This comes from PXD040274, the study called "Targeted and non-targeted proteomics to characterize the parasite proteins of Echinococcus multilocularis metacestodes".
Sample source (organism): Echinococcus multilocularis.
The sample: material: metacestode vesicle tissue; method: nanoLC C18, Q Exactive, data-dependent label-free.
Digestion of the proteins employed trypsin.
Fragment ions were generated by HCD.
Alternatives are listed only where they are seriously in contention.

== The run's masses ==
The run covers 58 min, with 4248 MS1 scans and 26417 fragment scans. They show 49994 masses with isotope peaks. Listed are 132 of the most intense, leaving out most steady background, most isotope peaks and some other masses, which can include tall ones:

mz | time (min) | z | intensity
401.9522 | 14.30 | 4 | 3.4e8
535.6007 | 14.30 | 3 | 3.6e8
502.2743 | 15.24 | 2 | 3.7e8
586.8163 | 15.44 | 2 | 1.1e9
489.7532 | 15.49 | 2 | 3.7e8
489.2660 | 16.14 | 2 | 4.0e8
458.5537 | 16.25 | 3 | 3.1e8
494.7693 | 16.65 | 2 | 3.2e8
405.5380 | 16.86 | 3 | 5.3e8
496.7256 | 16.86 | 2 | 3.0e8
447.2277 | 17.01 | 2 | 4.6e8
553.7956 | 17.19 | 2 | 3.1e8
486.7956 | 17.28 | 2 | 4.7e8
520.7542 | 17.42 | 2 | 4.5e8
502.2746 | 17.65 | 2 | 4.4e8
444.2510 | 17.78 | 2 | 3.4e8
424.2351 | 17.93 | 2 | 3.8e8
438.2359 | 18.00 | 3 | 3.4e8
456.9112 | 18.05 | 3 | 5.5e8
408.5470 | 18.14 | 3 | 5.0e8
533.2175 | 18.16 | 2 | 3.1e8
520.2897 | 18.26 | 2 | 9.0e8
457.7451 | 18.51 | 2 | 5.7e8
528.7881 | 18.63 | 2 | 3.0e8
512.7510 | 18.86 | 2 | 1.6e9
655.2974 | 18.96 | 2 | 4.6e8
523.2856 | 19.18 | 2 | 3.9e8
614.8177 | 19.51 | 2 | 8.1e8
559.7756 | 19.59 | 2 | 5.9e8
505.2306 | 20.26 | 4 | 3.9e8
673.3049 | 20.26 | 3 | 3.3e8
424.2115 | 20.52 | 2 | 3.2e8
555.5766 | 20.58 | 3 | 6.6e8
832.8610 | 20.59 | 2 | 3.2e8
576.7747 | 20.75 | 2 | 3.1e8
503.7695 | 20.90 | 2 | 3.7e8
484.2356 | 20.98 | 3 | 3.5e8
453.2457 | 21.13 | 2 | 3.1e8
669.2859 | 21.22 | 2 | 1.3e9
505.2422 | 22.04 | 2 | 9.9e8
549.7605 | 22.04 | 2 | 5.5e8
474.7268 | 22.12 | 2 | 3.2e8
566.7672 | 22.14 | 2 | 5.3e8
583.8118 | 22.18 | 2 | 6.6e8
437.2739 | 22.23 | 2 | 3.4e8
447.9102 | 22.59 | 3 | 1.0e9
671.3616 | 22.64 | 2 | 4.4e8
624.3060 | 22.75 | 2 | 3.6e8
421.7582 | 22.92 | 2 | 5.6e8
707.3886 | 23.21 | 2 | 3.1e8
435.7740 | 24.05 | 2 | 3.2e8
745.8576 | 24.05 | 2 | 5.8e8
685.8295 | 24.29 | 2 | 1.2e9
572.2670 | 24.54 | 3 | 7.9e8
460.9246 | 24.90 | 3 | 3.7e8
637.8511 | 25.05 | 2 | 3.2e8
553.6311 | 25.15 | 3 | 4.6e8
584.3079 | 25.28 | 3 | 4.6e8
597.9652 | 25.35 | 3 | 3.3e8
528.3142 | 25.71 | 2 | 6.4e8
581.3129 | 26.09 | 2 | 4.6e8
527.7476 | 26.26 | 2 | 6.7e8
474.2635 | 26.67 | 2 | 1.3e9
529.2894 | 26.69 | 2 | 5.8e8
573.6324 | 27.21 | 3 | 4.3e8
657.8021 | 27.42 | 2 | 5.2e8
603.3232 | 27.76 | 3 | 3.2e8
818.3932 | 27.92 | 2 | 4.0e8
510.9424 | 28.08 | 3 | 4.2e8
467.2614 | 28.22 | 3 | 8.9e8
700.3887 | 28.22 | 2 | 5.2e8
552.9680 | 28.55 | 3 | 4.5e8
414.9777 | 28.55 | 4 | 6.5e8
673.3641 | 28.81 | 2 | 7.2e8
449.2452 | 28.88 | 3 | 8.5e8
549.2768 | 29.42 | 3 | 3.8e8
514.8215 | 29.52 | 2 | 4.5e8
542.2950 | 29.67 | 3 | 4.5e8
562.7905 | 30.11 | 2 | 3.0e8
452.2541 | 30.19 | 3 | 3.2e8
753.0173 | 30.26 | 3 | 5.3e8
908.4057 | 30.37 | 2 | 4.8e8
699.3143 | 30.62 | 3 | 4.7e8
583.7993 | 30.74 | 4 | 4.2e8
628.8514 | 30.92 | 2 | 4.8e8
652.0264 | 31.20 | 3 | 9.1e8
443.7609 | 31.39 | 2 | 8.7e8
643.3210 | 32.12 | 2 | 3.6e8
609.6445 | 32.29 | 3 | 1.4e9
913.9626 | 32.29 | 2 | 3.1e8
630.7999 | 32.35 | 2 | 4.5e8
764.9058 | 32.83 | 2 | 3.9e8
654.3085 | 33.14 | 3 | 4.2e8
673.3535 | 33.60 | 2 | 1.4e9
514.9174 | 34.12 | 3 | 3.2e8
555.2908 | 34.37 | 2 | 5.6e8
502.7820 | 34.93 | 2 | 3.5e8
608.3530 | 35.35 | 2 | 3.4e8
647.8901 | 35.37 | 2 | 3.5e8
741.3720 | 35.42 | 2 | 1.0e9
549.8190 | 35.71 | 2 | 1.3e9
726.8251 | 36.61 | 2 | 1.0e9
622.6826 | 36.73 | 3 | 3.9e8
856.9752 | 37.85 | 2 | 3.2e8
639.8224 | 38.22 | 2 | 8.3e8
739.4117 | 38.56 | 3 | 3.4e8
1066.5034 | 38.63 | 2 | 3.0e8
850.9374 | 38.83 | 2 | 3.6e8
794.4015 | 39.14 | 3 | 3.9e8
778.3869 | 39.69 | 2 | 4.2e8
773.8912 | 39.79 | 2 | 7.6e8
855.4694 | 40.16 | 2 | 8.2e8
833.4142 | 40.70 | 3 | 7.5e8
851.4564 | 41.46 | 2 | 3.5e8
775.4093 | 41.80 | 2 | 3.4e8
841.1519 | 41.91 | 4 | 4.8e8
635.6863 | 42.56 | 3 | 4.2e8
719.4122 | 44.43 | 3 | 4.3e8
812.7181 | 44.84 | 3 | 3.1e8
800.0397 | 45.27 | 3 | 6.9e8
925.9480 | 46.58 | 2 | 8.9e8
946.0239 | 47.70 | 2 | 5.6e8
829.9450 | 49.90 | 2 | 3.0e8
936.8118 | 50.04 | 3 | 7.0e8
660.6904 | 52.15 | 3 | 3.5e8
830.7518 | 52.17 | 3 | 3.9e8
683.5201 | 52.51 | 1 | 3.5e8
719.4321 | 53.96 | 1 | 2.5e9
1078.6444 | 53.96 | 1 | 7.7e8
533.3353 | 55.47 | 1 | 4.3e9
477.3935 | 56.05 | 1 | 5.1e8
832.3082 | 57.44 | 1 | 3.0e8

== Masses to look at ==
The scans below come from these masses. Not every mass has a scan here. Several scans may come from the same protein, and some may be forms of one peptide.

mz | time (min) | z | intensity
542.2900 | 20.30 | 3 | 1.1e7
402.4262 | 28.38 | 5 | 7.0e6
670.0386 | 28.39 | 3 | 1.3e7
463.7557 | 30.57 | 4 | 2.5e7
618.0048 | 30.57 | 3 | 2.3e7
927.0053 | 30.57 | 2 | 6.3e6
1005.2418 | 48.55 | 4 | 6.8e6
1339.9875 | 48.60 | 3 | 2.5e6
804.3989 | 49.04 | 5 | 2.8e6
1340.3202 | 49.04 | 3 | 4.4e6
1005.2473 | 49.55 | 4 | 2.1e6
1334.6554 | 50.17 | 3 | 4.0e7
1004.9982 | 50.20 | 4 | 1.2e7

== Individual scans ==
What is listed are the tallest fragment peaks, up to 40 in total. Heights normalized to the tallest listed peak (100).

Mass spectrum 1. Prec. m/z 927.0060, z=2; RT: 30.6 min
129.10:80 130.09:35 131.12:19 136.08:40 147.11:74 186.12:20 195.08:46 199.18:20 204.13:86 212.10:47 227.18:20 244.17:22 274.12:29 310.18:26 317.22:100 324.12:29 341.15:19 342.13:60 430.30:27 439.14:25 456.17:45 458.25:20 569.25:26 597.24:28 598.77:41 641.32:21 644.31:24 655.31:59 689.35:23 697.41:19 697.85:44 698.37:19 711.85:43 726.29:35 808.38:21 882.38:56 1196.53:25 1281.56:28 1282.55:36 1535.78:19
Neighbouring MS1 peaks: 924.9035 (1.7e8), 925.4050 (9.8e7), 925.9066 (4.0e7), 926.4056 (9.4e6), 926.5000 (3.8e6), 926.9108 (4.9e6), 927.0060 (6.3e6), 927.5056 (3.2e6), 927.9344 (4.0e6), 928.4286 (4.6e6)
Likeliest peptide: LC[+57.0215]ADHEGVKADILILGK at M+1 - high, 99%
Source protein: Ornithine aminotransferase (EmuJ_001032200, U6I0U1)
Peak annotations: y1-18 = 129.10 | y1-17 = 130.09 | y1 = 147.11 | y2-18 = 186.12 | internal IL-28 = 199.18 | y2 = 204.13 | internal IL = 227.18 | b2 = 274.12 | y3 = 317.22 | y4 = 430.30 | a5 = 569.25 | b5 = 597.24 | b11(2+) = 598.77 | b12(2+) = 655.31 | b13(2+) = 711.85 | b6 = 726.29 | b8 = 882.38 | b11 = 1196.53 | b14 = 1535.78

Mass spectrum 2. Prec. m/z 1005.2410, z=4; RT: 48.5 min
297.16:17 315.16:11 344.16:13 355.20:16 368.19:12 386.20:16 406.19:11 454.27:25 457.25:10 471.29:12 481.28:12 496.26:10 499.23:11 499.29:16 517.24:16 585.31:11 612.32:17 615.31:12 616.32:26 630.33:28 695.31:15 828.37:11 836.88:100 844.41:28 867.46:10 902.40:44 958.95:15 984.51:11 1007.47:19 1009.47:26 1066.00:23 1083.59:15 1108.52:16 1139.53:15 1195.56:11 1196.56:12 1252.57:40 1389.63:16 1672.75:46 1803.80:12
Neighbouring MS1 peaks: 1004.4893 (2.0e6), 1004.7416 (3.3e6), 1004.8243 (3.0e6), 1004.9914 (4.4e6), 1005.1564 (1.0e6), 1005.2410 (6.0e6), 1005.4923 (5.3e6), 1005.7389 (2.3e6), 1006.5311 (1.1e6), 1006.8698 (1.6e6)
Likeliest peptide: ALSGGLMPVSAVLANDEIM[+15.9949]LTIMPGEHGSTYGGNPLAC[+57.0215]R at M+2 - fairly high, 95%
Source protein: Ornithine aminotransferase (EmuJ_001032200, U6I0U1)
Peak annotations: internal LSGG = 315.16 | internal PVSA = 355.20 | b5-18 = 368.19 | b5 = 386.20 | y3 = 406.19 | internal PVSAV = 454.27 | a6 = 471.29 | b6-18 = 481.28 | b6 = 499.29 | b7-18 = 612.32 | y5 = 616.32 | b7 = 630.33 | y13(2+) = 695.31 | y16-17(2+) = 828.37 | y16(2+) = 836.88 | y8 = 844.41 | y17(2+) = 902.40 | y18(2+) = 958.95 | b11 = 984.51 | y9 = 1007.47 | y19(2+) = 1009.47 | y20(2+) = 1066.00 | b12 = 1083.59 | y10 = 1108.52 | y21(2+) = 1139.53 | y11 = 1195.56 | y11 isotope = 1196.56 | y12 = 1252.57 | y13 = 1389.63 | y16 = 1672.75 | y17 = 1803.80

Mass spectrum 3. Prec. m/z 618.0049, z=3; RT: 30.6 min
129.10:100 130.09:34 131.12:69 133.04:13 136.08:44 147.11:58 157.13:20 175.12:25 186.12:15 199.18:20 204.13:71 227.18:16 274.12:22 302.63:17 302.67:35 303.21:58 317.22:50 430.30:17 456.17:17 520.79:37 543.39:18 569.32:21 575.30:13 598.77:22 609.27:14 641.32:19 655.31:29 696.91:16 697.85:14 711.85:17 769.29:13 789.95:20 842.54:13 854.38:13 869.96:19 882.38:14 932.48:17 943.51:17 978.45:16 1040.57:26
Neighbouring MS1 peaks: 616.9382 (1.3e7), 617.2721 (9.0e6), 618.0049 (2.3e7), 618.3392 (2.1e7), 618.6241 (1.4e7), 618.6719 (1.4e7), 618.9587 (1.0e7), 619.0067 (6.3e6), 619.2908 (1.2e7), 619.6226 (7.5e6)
Likeliest peptide: LC[+57.0215]ADHEGVKADILILGK - high, 99%
Source protein: Ornithine aminotransferase (EmuJ_001032200, U6I0U1)
Peak annotations: y1-18 = 129.10 | y1-17 = 130.09 | imm(C(cam)) = 133.04 | y1 = 147.11 | y2-18 = 186.12 | y2 = 204.13 | b2 = 274.12 | y3 = 317.22 | y4 = 430.30 | y5 = 543.39 | b11(2+) = 598.77 | b12(2+) = 655.31 | y13(2+) = 696.91 | b13(2+) = 711.85 | y15(2+) = 789.95 | y8 = 842.54 | a8 = 854.38 | y16(2+) = 869.96 | b8 = 882.38

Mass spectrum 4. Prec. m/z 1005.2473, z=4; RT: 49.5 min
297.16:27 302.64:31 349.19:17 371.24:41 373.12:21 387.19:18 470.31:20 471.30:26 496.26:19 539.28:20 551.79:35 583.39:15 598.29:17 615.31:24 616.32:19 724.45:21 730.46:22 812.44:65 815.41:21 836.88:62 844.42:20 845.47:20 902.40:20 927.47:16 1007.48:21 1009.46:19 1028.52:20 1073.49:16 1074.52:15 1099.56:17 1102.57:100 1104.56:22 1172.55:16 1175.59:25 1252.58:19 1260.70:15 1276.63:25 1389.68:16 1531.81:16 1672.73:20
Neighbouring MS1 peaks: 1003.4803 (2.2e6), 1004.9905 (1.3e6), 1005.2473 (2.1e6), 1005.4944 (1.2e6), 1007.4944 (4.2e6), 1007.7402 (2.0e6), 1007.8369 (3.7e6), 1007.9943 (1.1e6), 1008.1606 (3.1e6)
Likeliest peptide: ALSGGLM[+15.9949]PVSAVLANDEIMLTIMPGEHGSTYGGNPLAC[+57.0215]R at M+2 - very low, 30%; else ALSGGLMPVSAVLANDEIM[+15.9949]LTIMPGEHGSTYGGNPLAC[+57.0215]R at M+2 - very low, 25%
Source protein: Ornithine aminotransferase (EmuJ_001032200, U6I0U1), if the peptide is right
Peak annotations under the best match: y11(2+) = 598.29 | y5 = 616.32 | y16(2+) = 836.88 | y8 = 844.42 | y17(2+) = 902.40 | y9 = 1007.48 | y19(2+) = 1009.46 | b12 = 1099.56 | y12 = 1252.58 | y16 = 1672.73

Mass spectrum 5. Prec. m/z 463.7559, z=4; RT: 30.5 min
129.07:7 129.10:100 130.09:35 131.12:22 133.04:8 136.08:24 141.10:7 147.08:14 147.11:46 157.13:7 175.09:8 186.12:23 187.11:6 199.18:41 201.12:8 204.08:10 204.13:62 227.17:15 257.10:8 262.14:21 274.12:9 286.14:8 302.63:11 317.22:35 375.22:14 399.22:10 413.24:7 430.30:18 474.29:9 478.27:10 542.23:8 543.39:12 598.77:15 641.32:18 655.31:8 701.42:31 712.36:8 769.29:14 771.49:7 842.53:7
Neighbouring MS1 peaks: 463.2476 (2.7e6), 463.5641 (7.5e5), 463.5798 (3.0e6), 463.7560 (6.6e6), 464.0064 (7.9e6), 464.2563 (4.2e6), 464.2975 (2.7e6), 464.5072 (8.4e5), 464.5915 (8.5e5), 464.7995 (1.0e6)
The same neutral mass as scan 3, at another charge and at about the same time. Shared peaks include scan 3's b11(2+), b12(2+), y1, y2, y3, y4, y5 and y8.
Likeliest peptide: LC[+57.0215]ADHEGVKADILILGK - high, 99%
Source protein: Ornithine aminotransferase (EmuJ_001032200, U6I0U1)
Peak annotations: y1-18 = 129.10 | y1-17 = 130.09 | imm(C(cam)) = 133.04 | y1 = 147.11 | y2-18 = 186.12 | y2-17 = 187.11 | y2 = 204.13 | b2 = 274.12 | internal EGV = 286.14 | y3 = 317.22 | internal ADIL = 413.24 | y4 = 430.30 | y5 = 543.39 | b11(2+) = 598.77 | b12(2+) = 655.31 | y7 = 771.49 | y8 = 842.53

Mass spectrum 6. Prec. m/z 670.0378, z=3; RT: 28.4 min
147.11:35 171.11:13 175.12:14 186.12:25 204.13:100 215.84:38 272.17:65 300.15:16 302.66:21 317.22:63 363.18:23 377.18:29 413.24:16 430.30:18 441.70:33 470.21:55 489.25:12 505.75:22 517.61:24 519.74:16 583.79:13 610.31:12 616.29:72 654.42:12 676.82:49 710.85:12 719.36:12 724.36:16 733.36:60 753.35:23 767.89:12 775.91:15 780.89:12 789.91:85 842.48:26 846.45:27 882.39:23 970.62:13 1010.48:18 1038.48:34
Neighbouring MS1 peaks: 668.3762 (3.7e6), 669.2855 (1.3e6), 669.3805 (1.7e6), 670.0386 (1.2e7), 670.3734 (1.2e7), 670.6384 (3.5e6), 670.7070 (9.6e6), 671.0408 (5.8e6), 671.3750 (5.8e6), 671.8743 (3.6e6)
Against scan 5, this peptide measures about 156.10 Da heavier. The peaks in common include that scan's y1, y2, y3 and y4. Moved by the same mass, divided by the ion's charge: scan 5's b11(2+) to 676.82 (b12(2+) here), b12(2+) to 733.36 (b13(2+) here).
Likeliest peptide: RLC[+57.0215]ADHEGVKADILILGK - high, 99%
Source protein: Ornithine aminotransferase (EmuJ_001032200, U6I0U1)
Peak annotations: y1 = 147.11 | internal LG = 171.11 | y2-18 = 186.12 | y2 = 204.13 | internal ADI = 300.15 | y3 = 317.22 | b6(2+) = 377.18 | internal ADIL = 413.24 | y4 = 430.30 | b7(2+) = 441.70 | b8(2+) = 470.21 | b9(2+) = 519.74 | b10(2+) = 583.79 | b11-18(2+) = 610.31 | b5 = 616.29 | b12(2+) = 676.82 | b13-18(2+) = 724.36 | b13(2+) = 733.36 | b6 = 753.35 | b14-18(2+) = 780.89 | b14(2+) = 789.91 | b15(2+) = 846.45 | b7 = 882.39 | y9 = 970.62 | a9 = 1010.48 | b9 = 1038.48

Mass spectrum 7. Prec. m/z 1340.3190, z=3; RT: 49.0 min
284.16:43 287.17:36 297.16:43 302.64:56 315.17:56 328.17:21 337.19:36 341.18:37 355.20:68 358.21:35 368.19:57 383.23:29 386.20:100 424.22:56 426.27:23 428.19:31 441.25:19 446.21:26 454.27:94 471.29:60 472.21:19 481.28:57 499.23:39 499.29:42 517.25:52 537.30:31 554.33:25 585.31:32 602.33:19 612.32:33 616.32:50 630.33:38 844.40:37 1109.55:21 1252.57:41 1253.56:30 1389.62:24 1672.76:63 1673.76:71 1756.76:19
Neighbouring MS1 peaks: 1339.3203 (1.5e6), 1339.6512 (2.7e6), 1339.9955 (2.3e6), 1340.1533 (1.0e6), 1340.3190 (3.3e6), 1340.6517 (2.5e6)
Likeliest peptide: ALSGGLMPVSAVLANDEIMLTIM[+15.9949]PGEHGSTYGGNPLAC[+57.0215]R at M+3 - very low, 30%; else ALSGGLMPVSAVLANDEIM[+15.9949]LTIMPGEHGSTYGGNPLAC[+57.0215]R at M+3 - very low, 25%
Source protein: Ornithine aminotransferase (EmuJ_001032200, U6I0U1), if the peptide is right
Peak annotations under the best match: internal PVS = 284.16 | internal LSGG = 315.17 | internal MPV = 328.17 | internal PVSA = 355.20 | a5 = 358.21 | b5-18 = 368.19 | b5 = 386.20 | internal PVSAV = 454.27 | a6 = 471.29 | b6-18 = 481.28 | b6 = 499.29 | b7-18 = 612.32 | y5 = 616.32 | b7 = 630.33 | y8 = 844.40 | y12 = 1252.57 | y13 = 1389.62 | y16 = 1672.76 | y16 isotope = 1673.76

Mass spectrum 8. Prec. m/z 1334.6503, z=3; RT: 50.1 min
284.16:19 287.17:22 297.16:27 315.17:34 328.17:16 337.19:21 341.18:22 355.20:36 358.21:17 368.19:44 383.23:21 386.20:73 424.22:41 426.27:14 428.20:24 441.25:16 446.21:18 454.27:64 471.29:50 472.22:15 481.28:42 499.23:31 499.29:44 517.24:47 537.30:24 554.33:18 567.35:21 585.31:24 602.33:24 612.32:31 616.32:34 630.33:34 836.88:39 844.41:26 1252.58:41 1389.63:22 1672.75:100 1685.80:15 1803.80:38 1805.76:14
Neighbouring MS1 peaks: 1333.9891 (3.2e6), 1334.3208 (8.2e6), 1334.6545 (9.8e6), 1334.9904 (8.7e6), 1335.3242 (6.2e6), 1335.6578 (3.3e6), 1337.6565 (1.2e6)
Likeliest peptide: ALSGGLMPVSAVLANDEIMLTIMPGEHGSTYGGNPLAC[+57.0215]R at M+2 - low, 45%; else ALSGGLMPVSAVLAN[+0.9840]DEIMLTIMPGEHGSTYGGNPLAC[+57.0215]R at M+1 - very low, 15%
Source protein: Ornithine aminotransferase (EmuJ_001032200, U6I0U1), if the peptide is right
Peak annotations under the best match: internal PVS = 284.16 | internal LSGG = 315.17 | internal MPV = 328.17 | internal PVSA = 355.20 | a5 = 358.21 | b5-18 = 368.19 | b5 = 386.20 | internal PVSAV = 454.27 | a6 = 471.29 | b6-18 = 481.28 | b6 = 499.29 | internal PVSAVL = 567.35 | a7 = 602.33 | b7-18 = 612.32 | y5 = 616.32 | b7 = 630.33 | y16(2+) = 836.88 | y8 = 844.41 | y12 = 1252.58 | y13 = 1389.63 | y16 = 1672.75 | y17 = 1803.80

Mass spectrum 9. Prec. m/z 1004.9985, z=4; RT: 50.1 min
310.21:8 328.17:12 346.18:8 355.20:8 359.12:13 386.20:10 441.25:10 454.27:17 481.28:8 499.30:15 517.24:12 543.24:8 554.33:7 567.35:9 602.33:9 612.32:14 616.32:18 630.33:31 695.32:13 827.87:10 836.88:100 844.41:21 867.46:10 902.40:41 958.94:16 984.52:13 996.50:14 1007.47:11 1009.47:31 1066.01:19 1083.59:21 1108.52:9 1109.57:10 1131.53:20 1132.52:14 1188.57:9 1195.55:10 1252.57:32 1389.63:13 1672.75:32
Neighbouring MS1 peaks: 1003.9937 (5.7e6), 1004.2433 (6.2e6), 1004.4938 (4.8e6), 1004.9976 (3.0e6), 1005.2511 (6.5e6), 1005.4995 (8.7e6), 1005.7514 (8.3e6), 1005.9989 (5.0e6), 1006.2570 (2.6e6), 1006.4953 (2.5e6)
Likeliest peptide: ALSGGLMPVSAVLANDEIM[+15.9949]LTIMPGEHGSTYGGNPLAC[+57.0215]R at M+1 - fairly high, 85%; else ALSGGLMPVSAVLAN[+0.9840]DEIM[+15.9949]LTIMPGEHGSTYGGNPLAC[+57.0215]R - very low, 5%
Source protein: Ornithine aminotransferase (EmuJ_001032200, U6I0U1)
Peak annotations under the best match: internal MPV = 328.17 | internal TIM = 346.18 | internal PVSA = 355.20 | internal NDE = 359.12 | b5 = 386.20 | internal LMPV = 441.25 | internal PVSAV = 454.27 | b6-18 = 481.28 | internal PVSAVL = 567.35 | a7 = 602.33 | b7-18 = 612.32 | y5 = 616.32 | b7 = 630.33 | y13(2+) = 695.32 | y16-18(2+) = 827.87 | y16(2+) = 836.88 | y8 = 844.41 | y17(2+) = 902.40 | y18(2+) = 958.94 | b11 = 984.52 | y9 = 1007.47 | y19(2+) = 1009.47 | y20(2+) = 1066.01 | b12 = 1083.59 | y10 = 1108.52 | y11 = 1195.55 | y12 = 1252.57 | y13 = 1389.63 | y16 = 1672.75

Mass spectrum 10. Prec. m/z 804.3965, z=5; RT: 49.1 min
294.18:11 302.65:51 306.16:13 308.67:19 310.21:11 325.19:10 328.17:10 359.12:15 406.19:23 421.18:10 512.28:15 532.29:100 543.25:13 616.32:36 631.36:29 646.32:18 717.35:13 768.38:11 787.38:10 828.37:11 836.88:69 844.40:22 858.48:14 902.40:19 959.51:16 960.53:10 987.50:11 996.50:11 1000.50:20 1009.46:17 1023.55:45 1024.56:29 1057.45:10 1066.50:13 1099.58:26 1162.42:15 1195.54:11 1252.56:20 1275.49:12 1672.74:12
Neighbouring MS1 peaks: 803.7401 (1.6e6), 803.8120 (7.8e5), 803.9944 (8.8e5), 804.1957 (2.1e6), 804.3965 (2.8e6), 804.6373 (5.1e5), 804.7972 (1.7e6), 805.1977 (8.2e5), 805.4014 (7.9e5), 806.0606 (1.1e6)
Likeliest peptide: ALSGGLM[+15.9949]PVSAVLANDEIMLTIMPGEHGSTYGGNPLAC[+57.0215]R at M+2 - fairly high, 85%
Source protein: Ornithine aminotransferase (EmuJ_001032200, U6I0U1)
Peak annotations: y5(2+) = 308.67 | internal NPL = 325.19 | internal NDE = 359.12 | y3 = 406.19 | y5 = 616.32 | b7 = 646.32 | y7 = 787.38 | y16-17(2+) = 828.37 | y16(2+) = 836.88 | y8 = 844.40 | y17(2+) = 902.40 | b11 = 1000.50 | y19(2+) = 1009.46 | b12 = 1099.58 | y11 = 1195.54 | y12 = 1252.56 | y16 = 1672.74

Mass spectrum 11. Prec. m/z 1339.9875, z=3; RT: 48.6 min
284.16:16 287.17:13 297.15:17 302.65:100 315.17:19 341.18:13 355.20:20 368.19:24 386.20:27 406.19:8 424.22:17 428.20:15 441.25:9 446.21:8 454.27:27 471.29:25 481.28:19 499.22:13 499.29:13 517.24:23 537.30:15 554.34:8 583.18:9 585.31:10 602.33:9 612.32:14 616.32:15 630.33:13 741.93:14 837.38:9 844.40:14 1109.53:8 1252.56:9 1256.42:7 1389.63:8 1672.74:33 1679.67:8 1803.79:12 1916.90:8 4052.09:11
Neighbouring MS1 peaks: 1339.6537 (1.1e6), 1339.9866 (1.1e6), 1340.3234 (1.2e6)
Likeliest peptide: ALSGGLMPVSAVLANDEIM[+15.9949]LTIMPGEHGSTYGGNPLAC[+57.0215]R at M+2 - fairly high, 85%
Source protein: Ornithine aminotransferase (EmuJ_001032200, U6I0U1)
Peak annotations: internal PVS = 284.16 | internal LSGG = 315.17 | internal PVSA = 355.20 | b5-18 = 368.19 | b5 = 386.20 | y3 = 406.19 | internal PVSAV = 454.27 | a6 = 471.29 | b6-18 = 481.28 | b6 = 499.29 | a7 = 602.33 | b7-18 = 612.32 | y5 = 616.32 | b7 = 630.33 | y8 = 844.40 | y12 = 1252.56 | y13 = 1389.63 | y16 = 1672.74 | y17 = 1803.79 | y18 = 1916.90

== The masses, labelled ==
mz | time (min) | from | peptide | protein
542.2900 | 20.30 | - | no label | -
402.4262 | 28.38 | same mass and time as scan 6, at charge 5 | RLC[+57.0215]ADHEGVKADILILGK | Ornithine aminotransferase (U6I0U1)
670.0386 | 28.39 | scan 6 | RLC[+57.0215]ADHEGVKADILILGK | Ornithine aminotransferase (U6I0U1)
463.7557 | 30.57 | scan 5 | LC[+57.0215]ADHEGVKADILILGK | Ornithine aminotransferase (U6I0U1)
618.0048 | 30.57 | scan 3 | LC[+57.0215]ADHEGVKADILILGK | Ornithine aminotransferase (U6I0U1)
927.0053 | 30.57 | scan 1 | LC[+57.0215]ADHEGVKADILILGK at M+1 | Ornithine aminotransferase (U6I0U1)
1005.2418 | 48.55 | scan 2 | ALSGGLMPVSAVLANDEIM[+15.9949]LTIMPGEHGSTYGGNPLAC[+57.0215]R at M+2 | Ornithine aminotransferase (U6I0U1)
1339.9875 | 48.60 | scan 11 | ALSGGLMPVSAVLANDEIM[+15.9949]LTIMPGEHGSTYGGNPLAC[+57.0215]R at M+2 | Ornithine aminotransferase (U6I0U1)
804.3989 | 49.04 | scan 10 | ALSGGLM[+15.9949]PVSAVLANDEIMLTIMPGEHGSTYGGNPLAC[+57.0215]R at M+2 | Ornithine aminotransferase (U6I0U1)
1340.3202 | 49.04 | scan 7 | ALSGGLMPVSAVLANDEIMLTIM[+15.9949]PGEHGSTYGGNPLAC[+57.0215]R at M+3 (only a guess) | Ornithine aminotransferase (U6I0U1), if the peptide is right
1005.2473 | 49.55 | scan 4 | ALSGGLM[+15.9949]PVSAVLANDEIMLTIMPGEHGSTYGGNPLAC[+57.0215]R at M+2 (only a guess) | Ornithine aminotransferase (U6I0U1), if the peptide is right
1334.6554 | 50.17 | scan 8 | ALSGGLMPVSAVLANDEIMLTIMPGEHGSTYGGNPLAC[+57.0215]R at M+2 (only a guess) | Ornithine aminotransferase (U6I0U1), if the peptide is right
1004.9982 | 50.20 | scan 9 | ALSGGLMPVSAVLANDEIM[+15.9949]LTIMPGEHGSTYGGNPLAC[+57.0215]R at M+1 | Ornithine aminotransferase (U6I0U1)

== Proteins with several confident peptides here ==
- Scans 1, 2, 3, 5, 6, 9, 10 and 11: 3 peptides of Ornithine aminotransferase (EmuJ_001032200, U6I0U1). These scans cover residues 247-303 of its 412 residues. Scans 4, 7 and 8 may belong here too.